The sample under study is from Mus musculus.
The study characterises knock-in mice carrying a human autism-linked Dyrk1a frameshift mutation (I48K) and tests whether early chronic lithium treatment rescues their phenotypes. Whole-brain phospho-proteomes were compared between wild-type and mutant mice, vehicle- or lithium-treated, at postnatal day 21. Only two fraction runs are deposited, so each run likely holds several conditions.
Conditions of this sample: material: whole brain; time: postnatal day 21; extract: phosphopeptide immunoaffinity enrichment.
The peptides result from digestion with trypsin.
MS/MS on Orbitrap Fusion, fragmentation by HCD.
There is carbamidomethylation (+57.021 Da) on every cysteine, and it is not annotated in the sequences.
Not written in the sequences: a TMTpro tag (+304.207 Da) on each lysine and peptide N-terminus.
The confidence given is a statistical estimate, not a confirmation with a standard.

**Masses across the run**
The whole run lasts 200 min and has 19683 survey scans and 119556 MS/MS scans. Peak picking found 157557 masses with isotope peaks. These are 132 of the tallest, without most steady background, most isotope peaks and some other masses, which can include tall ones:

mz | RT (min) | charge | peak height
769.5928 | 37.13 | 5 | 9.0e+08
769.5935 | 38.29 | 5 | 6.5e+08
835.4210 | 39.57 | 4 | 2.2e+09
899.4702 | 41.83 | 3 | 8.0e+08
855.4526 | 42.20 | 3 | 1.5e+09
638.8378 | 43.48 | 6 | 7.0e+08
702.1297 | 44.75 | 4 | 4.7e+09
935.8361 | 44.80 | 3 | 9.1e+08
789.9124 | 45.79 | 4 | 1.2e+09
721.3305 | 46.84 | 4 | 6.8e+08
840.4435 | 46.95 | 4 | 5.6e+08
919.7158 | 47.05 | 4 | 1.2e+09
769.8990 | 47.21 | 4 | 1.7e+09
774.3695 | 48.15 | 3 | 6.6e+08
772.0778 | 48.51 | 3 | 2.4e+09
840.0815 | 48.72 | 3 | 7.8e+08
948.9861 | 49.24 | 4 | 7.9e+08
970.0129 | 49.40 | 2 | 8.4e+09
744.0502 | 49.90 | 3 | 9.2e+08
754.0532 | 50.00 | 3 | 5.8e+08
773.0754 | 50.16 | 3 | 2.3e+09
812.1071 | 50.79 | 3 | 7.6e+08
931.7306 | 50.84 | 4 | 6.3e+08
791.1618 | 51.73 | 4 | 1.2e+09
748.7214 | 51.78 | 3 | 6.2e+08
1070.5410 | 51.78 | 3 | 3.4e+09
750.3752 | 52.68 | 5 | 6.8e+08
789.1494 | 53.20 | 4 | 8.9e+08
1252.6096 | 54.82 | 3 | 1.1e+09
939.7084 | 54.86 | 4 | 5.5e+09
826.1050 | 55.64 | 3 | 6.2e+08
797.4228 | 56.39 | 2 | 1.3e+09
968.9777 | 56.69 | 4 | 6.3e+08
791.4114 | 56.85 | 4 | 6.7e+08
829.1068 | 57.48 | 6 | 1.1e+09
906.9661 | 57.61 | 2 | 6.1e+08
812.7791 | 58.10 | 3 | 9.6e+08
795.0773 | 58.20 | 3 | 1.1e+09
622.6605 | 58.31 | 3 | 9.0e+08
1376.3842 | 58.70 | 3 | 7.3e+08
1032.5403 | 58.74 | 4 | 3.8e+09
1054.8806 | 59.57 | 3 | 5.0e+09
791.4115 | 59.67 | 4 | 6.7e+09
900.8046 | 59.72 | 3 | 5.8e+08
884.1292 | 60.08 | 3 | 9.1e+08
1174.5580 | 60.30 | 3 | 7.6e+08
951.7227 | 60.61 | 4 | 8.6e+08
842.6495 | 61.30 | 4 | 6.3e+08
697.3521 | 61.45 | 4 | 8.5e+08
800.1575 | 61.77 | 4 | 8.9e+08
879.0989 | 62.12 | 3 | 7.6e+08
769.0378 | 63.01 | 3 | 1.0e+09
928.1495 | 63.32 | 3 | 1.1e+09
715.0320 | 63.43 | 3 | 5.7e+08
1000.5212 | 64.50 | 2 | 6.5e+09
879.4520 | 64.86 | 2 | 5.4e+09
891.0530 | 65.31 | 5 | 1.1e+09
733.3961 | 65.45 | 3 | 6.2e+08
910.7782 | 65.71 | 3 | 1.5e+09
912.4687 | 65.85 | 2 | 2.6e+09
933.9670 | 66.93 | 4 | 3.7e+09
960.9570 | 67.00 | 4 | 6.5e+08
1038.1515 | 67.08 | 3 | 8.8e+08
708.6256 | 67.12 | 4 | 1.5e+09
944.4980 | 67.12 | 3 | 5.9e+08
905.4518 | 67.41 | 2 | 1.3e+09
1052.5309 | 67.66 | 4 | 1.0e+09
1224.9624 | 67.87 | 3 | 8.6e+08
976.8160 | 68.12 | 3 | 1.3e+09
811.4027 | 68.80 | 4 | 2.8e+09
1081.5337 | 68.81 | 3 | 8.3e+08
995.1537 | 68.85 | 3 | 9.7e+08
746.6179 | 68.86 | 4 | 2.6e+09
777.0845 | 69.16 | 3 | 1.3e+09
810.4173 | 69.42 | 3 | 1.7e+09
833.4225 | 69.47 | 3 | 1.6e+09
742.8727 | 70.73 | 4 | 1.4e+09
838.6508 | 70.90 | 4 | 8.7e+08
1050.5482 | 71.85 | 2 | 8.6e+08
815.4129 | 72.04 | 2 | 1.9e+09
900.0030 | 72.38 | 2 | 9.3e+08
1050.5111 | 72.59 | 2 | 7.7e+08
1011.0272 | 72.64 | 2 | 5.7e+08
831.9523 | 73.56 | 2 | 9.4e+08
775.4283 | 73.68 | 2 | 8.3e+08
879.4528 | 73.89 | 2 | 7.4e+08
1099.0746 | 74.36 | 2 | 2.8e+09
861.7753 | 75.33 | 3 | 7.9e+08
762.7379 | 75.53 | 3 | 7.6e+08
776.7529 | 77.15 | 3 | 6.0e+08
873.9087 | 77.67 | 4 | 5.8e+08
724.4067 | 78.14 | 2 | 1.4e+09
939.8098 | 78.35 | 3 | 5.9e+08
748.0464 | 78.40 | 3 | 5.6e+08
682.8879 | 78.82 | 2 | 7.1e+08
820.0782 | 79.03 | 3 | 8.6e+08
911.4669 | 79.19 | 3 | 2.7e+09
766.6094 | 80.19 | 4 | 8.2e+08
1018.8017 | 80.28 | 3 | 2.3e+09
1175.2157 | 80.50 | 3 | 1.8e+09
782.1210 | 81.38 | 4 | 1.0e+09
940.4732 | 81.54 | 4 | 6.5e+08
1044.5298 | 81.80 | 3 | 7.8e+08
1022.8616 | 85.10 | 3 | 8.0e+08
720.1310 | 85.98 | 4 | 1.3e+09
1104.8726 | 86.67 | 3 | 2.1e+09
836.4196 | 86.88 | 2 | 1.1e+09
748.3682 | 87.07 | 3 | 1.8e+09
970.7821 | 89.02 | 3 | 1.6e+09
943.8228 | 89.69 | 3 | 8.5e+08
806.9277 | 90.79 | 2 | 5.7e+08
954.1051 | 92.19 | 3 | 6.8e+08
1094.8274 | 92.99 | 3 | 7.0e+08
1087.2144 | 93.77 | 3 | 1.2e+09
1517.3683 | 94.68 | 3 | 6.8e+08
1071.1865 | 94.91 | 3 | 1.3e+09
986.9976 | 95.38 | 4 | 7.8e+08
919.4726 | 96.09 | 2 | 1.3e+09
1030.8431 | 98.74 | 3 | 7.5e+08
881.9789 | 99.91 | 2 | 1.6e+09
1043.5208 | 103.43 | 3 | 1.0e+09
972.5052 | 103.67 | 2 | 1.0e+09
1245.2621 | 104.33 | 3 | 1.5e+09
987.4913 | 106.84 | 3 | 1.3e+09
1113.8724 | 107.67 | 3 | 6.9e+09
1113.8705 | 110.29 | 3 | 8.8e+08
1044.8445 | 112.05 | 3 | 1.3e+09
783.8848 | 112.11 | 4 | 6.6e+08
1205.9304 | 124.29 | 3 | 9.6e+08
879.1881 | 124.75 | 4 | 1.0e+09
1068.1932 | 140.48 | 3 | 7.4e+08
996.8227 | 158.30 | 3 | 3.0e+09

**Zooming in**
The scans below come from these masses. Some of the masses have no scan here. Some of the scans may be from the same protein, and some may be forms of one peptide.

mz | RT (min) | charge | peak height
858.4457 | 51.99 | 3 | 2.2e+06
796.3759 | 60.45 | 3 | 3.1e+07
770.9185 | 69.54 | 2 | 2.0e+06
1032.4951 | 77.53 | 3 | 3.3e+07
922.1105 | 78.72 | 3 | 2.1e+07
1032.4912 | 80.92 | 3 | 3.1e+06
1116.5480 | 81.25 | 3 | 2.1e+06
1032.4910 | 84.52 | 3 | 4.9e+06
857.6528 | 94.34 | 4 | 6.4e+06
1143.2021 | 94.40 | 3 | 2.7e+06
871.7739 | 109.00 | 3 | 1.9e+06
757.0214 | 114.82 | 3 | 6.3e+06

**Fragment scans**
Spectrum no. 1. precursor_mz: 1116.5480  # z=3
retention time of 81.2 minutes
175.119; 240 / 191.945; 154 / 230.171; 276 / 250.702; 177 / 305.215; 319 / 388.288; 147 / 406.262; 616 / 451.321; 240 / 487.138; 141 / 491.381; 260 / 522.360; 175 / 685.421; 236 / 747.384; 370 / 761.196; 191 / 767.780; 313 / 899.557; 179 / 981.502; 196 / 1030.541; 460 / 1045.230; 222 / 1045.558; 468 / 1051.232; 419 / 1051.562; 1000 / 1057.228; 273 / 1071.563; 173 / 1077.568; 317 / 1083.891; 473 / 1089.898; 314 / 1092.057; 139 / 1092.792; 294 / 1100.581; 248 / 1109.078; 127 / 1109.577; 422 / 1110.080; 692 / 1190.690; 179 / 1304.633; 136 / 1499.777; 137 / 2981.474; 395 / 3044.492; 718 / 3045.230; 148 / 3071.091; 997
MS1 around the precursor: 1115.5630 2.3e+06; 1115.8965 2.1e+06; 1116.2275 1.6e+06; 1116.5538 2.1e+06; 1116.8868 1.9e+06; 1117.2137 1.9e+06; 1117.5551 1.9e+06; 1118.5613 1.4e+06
What each peak is:
- y1+ +K, 451.321
- y2+ +A, 522.360
- y3+ +Y, 685.421
- y5+ +TI, 899.557
- y8+ +PGH, 1190.690
- b1+ +T, 406.262
- y11-H2O++, 747.384
- parent-H3PO4+++, 1083.891
- whole tag, 305.215
Proposed sequence: TSS(+79.97)ESIYSRPGSSIPGS(+79.97)PGHTIYAK - 10% / TSS(+79.97)ES(+79.97)IYSRPGSSIPGSPGHTIYAK - 10% / TS(+79.97)SESIYSRPGSSIPGS(+79.97)PGHTIYAK - 5% / TS(+79.97)S(+79.97)ESIYSRPGSSIPGSPGHTIYAK - 5%
Source protein: Actin-binding LIM protein 1 (Ablim1, Q8K4G5), if the peptide is right

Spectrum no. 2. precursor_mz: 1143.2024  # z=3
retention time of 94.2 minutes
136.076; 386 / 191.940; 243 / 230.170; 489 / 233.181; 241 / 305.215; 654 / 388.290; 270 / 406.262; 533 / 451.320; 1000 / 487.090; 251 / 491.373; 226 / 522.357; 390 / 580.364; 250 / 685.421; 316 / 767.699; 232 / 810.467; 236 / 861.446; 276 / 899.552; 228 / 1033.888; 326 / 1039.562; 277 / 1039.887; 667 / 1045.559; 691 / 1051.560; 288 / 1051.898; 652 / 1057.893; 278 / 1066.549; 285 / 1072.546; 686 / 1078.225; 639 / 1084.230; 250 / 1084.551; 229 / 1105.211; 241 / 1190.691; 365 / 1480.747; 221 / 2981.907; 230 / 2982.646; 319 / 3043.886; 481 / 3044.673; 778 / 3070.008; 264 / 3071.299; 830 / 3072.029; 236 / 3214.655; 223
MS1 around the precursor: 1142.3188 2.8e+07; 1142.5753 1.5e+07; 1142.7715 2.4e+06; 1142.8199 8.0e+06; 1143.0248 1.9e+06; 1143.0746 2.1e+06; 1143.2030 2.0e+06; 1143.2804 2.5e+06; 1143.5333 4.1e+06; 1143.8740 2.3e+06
What each peak is:
- y1+ +K, 451.320
- y2+ +A, 522.357
- y3+ +Y, 685.421
- y5+ +TI, 899.552
- y8+ +PGH, 1190.691
- b1+ +T, 406.262
- imm. Y, 136.076
- whole tag, 305.215
Proposed sequence: TSS(+79.97)ESIYS(+79.97)RPGSSIPGS(+79.97)PGHTIYAK - 15% / TS(+79.97)SESIYS(+79.97)RPGSSIPGS(+79.97)PGHTIYAK - 10% / TSSES(+79.97)IYS(+79.97)RPGSSIPGS(+79.97)PGHTIYAK - 10% / TSS(+79.97)ESIYSRPGS(+79.97)SIPGS(+79.97)PGHTIYAK - 10%
Source protein: Actin-binding LIM protein 1 (Ablim1, Q8K4G5), if the peptide is right

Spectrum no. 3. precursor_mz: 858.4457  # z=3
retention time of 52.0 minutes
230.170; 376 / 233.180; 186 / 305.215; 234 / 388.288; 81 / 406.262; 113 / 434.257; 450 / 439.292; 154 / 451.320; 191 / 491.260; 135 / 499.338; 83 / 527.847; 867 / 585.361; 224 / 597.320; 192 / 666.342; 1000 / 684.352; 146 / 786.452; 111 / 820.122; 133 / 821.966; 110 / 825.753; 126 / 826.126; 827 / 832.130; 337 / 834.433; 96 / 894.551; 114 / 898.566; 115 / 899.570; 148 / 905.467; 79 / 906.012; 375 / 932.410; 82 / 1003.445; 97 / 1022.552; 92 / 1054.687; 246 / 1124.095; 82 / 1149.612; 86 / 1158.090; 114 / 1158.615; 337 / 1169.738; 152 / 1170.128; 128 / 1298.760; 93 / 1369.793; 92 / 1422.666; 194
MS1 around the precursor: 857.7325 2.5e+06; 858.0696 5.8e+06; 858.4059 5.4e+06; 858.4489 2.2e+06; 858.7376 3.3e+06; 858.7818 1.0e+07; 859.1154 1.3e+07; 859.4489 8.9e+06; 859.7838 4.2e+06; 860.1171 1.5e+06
What each peak is:
- y1+ +K, 451.320
- y4++ +GGK, 499.338
- y5+ +G, 1054.687
- y5++, 527.847
- b1+ +E, 434.257
- b2+ +Y, 597.320
- b5+ +S(+79.97)PA, 932.410
- b6+ +A, 1003.445
- b3-H3PO4+, 666.342
- b5-H3PO4+, 834.433
- b6-H3PO4+, 905.467
- a1+, 406.262
- whole tag, 305.215
Proposed sequence: EYS(+79.97)PAATTAENGGGKK - 90%
Source protein: Sodium/potassium-transporting ATPase subunit alpha-2 (Atp1a2, Q6PIE5)

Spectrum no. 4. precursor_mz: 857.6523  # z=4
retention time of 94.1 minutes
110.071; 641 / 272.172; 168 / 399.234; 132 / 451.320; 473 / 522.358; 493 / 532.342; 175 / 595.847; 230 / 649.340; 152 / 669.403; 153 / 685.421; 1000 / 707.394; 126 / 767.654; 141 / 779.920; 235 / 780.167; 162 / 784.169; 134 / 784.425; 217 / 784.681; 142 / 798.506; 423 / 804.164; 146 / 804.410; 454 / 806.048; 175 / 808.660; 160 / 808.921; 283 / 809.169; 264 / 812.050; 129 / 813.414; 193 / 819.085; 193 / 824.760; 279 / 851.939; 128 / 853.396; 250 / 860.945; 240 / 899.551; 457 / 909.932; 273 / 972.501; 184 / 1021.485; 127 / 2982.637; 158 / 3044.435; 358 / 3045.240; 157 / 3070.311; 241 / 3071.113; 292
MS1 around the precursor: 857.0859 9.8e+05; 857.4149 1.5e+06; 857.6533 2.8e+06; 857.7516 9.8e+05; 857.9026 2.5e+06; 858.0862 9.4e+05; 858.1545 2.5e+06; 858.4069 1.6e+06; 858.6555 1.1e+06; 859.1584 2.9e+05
What each peak is:
- y1+ +K, 451.320
- y2+ +A, 522.358
- y3+ +Y, 685.421
- y4+ +I, 798.506
- y5+ +T, 899.551
- y8++ +PGH, 595.847
- y11-H3PO4++, 707.394
- y12-NH3++, 804.410
- b9-H3PO4++, 649.340
- b14-H3PO4++, 909.932
- parent-NH3++++, 853.396
- imm. H, 110.071
Proposed sequence: TS(+79.97)SESIYSRPGS(+79.97)SIPGS(+79.97)PGHTIYAK - 20% / T(+79.97)SSESIYSRPGSS(+79.97)IPGS(+79.97)PGHTIYAK - 20% / TSS(+79.97)ESIYSRPGS(+79.97)SIPGS(+79.97)PGHTIYAK - 15% / T(+79.97)SSESIYSRPGS(+79.97)SIPGS(+79.97)PGHTIYAK - 10%
Source protein: Actin-binding LIM protein 1 (Ablim1, Q8K4G5), if the peptide is right

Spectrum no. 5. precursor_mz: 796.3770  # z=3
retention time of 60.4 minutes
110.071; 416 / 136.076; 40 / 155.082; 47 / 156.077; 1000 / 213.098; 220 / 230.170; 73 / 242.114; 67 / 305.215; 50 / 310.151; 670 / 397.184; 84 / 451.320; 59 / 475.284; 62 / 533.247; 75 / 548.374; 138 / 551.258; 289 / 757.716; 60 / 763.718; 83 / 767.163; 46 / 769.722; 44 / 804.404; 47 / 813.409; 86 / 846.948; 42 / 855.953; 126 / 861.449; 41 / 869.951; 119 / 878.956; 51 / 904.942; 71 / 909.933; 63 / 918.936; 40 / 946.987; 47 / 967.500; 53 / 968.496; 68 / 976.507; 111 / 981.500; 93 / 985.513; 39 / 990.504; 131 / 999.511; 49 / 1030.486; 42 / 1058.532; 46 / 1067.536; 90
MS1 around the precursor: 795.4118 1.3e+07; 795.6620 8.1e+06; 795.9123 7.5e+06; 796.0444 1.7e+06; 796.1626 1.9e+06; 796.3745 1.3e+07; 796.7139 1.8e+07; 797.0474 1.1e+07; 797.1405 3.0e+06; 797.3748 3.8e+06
What each peak is:
- y1+ +H, 156.077
- y2+ +G, 213.098
- y3+ +P, 310.151
- y4+ +S, 397.184
- y6+ +PG, 551.258
- b14++, 918.936
- y6-H2O+, 533.247
- b2-H3PO4+, 475.284
- b13-H3PO4++, 813.409
- b14-H3PO4++, 869.951
- b14-H2O++, 909.933
- b16-H3PO4++, 946.987
- b17-H3PO4++, 990.504
- b17-H2O++, 1030.486
- b19-H3PO4++, 1067.536
- parent-H3PO4+++, 763.718
- PG internal, 155.082
- PGS internal, 242.114
- imm. H, 110.071
- imm. Y, 136.076
- whole tag, 305.215
Proposed sequence: TS(+79.97)SESIYSRPGSSIPGSPGH - 35% / T(+79.97)SSESIYSRPGSSIPGSPGH - 20% / TSS(+79.97)ESIYSRPGSSIPGSPGH - 10% / TSSES(+79.97)IYSRPGSSIPGSPGH - 10%
Source protein: Actin-binding LIM protein 1 (Ablim1, Q8K4G5), if the peptide is right

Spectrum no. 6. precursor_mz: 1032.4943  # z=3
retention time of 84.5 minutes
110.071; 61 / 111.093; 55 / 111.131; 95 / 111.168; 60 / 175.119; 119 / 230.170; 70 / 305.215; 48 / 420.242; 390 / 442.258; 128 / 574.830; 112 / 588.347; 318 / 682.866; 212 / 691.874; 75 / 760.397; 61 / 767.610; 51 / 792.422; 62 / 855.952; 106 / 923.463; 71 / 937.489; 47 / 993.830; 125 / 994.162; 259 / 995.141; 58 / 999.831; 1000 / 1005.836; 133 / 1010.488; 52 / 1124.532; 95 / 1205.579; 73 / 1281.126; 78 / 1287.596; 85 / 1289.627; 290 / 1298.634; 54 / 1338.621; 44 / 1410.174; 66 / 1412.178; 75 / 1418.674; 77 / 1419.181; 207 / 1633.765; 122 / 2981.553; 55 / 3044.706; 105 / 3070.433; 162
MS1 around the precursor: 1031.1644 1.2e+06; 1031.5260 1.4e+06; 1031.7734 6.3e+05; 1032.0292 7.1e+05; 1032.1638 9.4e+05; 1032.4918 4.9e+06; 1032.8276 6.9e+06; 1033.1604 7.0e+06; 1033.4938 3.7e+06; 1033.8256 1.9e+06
What each peak is:
- y1+ +R, 175.119
- y6+, 588.347
- y8+ +GD, 760.397
- y9+ +Y, 923.463
- y10+ +S, 1010.488
- y11+ +N, 1124.532
- y12+ +Y, 1287.596
- y15+ +FAQ, 1633.765
- y24++, 1338.621
- b1+ +N(+0.98), 420.242
- b5++, 442.258
- y24-H3PO4++, 1289.627
- b8-H3PO4++, 574.830
- b10-H3PO4++, 682.866
- b13-H3PO4++, 855.952
- b14-H3PO4++, 937.489
- b19-H3PO4++, 1205.579
- b24-H3PO4++, 1412.178
- parent-H3PO4+++, 999.831
- imm. H, 110.071
- whole tag, 305.215
Proposed sequence: N(+0.98)GLHRPVS(+79.97)TDFAQYNSYGDISGGVR - 90%
Source protein: Actin-binding LIM protein 1 (Ablim1, Q8K4G5)

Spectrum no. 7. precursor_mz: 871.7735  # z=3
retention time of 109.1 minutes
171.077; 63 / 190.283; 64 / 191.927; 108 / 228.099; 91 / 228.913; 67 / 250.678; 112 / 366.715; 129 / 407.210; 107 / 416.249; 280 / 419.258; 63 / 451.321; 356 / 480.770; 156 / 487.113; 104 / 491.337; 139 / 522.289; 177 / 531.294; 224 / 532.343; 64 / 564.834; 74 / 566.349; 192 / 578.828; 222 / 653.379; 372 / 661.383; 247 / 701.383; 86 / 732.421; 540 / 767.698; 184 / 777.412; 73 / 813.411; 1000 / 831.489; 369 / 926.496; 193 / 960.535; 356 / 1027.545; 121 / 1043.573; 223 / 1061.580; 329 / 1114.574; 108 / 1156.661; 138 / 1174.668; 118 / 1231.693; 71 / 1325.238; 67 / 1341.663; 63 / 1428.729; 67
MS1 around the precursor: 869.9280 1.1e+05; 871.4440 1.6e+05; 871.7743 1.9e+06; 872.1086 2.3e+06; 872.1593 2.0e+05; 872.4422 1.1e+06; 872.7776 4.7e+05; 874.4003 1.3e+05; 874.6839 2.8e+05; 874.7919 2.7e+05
What each peak is:
- y1+ +K, 451.321
- y2+ +D, 566.349
- y3+ +S, 653.379
- y4+ +C, 813.411
- y4++, 407.210
- y5+ +I, 926.496
- y6+ +T, 1027.545
- y7+ +S, 1114.574
- b1+ +N, 419.258
- b2+ +L, 532.343
- b3+ +E, 661.383
- b4+ +A, 732.421
- b5+ +V, 831.489
- b6+ +E, 960.535
- b7+ +T, 1061.580
- b8+ +L, 1174.668
- b9+ +G, 1231.693
- y10-H3PO4+, 1341.663
- b7-H2O+, 1043.573
- b8-H2O+, 1156.661
Proposed sequence: NLEAVETLGS(+79.97)TSTICSDK - 70% / NLEAVETLGST(+79.97)STICSDK - 25%
Source protein: Sodium/potassium-transporting ATPase subunit alpha-2 (Atp1a2, Q6PIE5) (or a close relative)

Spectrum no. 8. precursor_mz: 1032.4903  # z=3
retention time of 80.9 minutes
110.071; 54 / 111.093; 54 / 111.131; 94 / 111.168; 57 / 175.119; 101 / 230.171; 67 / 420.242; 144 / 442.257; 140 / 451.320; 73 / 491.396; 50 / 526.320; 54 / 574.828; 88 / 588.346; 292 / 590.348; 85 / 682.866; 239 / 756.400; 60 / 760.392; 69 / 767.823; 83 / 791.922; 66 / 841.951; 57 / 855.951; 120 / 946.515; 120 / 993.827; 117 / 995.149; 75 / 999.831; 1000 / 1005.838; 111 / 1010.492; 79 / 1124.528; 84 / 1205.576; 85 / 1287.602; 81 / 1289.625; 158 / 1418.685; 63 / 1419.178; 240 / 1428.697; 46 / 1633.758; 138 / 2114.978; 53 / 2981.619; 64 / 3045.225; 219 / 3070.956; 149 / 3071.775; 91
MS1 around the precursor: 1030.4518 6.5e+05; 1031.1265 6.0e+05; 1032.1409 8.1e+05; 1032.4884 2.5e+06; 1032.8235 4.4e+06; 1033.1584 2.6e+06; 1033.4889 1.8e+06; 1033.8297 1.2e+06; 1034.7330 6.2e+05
Same precursor as scan 6, but 4 min earlier. Recurring here: that scan's b5++, y1+, y6+, y8+, y10+, y11+, y12+ and y15+.
What each peak is:
- y1+ +R, 175.119
- y6+, 588.346
- y8+ +GD, 760.392
- y10+ +SY, 1010.492
- y11+ +N, 1124.528
- y12+ +Y, 1287.602
- y15+ +FAQ, 1633.758
- b1+ +N(+0.98), 420.242
- b3+ +GL, 590.348
- b5++ +HR, 442.257
- y20-H3PO4+, 2114.978
- y24-H3PO4++, 1289.625
- b8-H3PO4++, 574.828
- b10-H3PO4++, 682.866
- b11-H3PO4++, 756.400
- b12-H3PO4++, 791.922
- b13-H3PO4++, 855.951
- b19-H3PO4++, 1205.576
- parent-H3PO4+++, 999.831
- imm. H, 110.071
Proposed sequence: N(+0.98)GLHRPVS(+79.97)TDFAQYNSYGDISGGVR - 90%
Source protein: Actin-binding LIM protein 1 (Ablim1, Q8K4G5)

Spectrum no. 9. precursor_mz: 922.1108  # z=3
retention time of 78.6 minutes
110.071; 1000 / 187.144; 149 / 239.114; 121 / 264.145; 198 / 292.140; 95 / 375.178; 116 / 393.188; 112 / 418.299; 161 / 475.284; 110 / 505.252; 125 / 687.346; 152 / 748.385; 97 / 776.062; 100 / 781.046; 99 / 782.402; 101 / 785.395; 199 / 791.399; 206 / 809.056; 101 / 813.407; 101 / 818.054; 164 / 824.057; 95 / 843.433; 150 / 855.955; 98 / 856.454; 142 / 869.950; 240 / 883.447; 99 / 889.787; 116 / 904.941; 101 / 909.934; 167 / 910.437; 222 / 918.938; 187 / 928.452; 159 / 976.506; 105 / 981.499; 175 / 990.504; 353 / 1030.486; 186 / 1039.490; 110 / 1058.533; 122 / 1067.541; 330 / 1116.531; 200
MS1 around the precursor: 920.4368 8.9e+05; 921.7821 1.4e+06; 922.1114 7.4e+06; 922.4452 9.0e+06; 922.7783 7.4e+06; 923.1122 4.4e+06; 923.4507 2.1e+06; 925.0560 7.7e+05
What each peak is:
- y6+, 687.346
- y9+ +PGS, 928.452
- b14++, 918.938
- b17++ +PGS, 1039.490
- b19++ +PG, 1116.531
- y9-H2O+, 910.437
- b2-H3PO4+, 475.284
- b13-H3PO4++, 813.407
- b14-H3PO4++, 869.950
- b14-H2O++, 909.934
- b17-H3PO4++, 990.504
- b17-H2O++, 1030.486
- b19-H3PO4++, 1067.541
- HT internal, 239.114
- PGH internal, 292.140
- PGHT internal, 393.188
- imm. H, 110.071
Proposed sequence: TS(+79.97)SESIYSRPGSSIPGSPGHTIY - 20% / TSSES(+79.97)IYSRPGSSIPGSPGHTIY - 10% / T(+79.97)SSESIYSRPGSSIPGSPGHTIY - 10% / TSS(+79.97)ESIYSRPGSSIPGSPGHTIY - 5%
Source protein: Actin-binding LIM protein 1 (Ablim1, Q8K4G5), if the peptide is right

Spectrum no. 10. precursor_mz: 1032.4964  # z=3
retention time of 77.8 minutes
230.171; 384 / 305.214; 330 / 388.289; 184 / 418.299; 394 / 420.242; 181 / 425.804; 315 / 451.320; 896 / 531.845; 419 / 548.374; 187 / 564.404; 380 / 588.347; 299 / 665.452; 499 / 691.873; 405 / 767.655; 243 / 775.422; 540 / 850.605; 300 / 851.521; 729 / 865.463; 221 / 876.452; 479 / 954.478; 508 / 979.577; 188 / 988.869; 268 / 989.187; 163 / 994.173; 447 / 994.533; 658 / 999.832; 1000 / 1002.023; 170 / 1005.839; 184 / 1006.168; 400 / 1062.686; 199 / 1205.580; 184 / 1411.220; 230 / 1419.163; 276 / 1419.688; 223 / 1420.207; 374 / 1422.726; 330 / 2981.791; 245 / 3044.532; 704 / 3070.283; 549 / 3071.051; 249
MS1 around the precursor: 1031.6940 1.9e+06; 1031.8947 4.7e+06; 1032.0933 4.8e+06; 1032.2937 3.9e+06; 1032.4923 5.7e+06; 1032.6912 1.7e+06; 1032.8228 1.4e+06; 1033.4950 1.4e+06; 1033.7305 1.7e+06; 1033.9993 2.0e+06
What each peak is:
- y1+ +K, 451.320
- y2+ +P, 548.374
- b1+ +D, 420.242
- y20-H3PO4++, 1205.580
- parent-H3PO4+++, 999.832
- whole tag, 305.214
Proposed sequence: DPAS(+79.97)GTMNRLESSGCSGGVNWPK - 50% / N(+0.98)GLHRPVST(+79.97)DFAQYNSYGDISGGVR - 10% / LCPSNRT(+79.97)EETTAQPQESSFPK - 5%

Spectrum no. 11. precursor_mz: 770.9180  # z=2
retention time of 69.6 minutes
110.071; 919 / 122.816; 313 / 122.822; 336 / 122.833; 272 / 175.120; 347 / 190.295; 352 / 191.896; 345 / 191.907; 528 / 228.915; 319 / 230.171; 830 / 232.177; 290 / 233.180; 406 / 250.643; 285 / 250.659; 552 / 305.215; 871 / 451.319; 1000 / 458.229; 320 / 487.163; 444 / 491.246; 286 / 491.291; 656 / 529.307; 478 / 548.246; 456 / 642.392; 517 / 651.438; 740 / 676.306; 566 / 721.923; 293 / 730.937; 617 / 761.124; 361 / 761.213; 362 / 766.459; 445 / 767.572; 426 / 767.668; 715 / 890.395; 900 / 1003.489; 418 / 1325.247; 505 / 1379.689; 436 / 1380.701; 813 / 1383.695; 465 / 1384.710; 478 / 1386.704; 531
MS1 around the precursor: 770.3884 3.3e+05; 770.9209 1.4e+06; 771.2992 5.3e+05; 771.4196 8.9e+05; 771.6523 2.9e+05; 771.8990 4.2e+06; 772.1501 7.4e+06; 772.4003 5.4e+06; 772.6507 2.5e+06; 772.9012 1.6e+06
What each peak is:
- y1+ +K, 451.319
- y3+ +LS, 651.438
- y4+ +D, 766.459
- b1+ +Y(+79.97), 548.246
- b2+ +Q, 676.306
- b4+ +VD, 890.395
- b5+ +L, 1003.489
- parent-H3PO4++, 721.923
- whole tag, 305.215
Proposed sequence: Y(+79.97)QVDLSK - 99%
Source protein: Sodium/potassium-transporting ATPase subunit alpha-2 (Atp1a2, Q6PIE5)

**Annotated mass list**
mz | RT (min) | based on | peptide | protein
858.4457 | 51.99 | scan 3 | EYS(+79.97)PAATTAENGGGKK | Atp1a2
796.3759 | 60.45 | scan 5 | TS(+79.97)SESIYSRPGSSIPGSPGH (only a guess) | Ablim1, if the peptide is right
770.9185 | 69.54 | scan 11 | Y(+79.97)QVDLSK | Atp1a2
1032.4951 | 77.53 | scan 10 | DPAS(+79.97)GTMNRLESSGCSGGVNWPK (uncertain) | -
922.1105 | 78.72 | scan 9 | TS(+79.97)SESIYSRPGSSIPGSPGHTIY (only a guess) | Ablim1, if the peptide is right
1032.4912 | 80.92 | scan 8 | N(+0.98)GLHRPVS(+79.97)TDFAQYNSYGDISGGVR | Ablim1
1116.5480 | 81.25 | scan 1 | TSS(+79.97)ESIYSRPGSSIPGS(+79.97)PGHTIYAK (only a guess) | Ablim1, if the peptide is right
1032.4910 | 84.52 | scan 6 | N(+0.98)GLHRPVS(+79.97)TDFAQYNSYGDISGGVR | Ablim1
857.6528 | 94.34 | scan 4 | TS(+79.97)SESIYSRPGS(+79.97)SIPGS(+79.97)PGHTIYAK (only a guess) | Ablim1, if the peptide is right
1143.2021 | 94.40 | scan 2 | TSS(+79.97)ESIYS(+79.97)RPGSSIPGS(+79.97)PGHTIYAK (only a guess) | Ablim1, if the peptide is right
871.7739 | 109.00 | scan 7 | NLEAVETLGS(+79.97)TSTICSDK (site uncertain) | Atp1a2 (or a close relative)
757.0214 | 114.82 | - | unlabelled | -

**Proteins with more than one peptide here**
- Scans 3, 7 and 11: 3 peptides of Sodium/potassium-transporting ATPase subunit alpha-2 (Atp1a2, Q6PIE5). These scans cover residues 8-23, 53-59 and 358-375 of its 1020 residues. 1 of the peptides could also come from a close relative.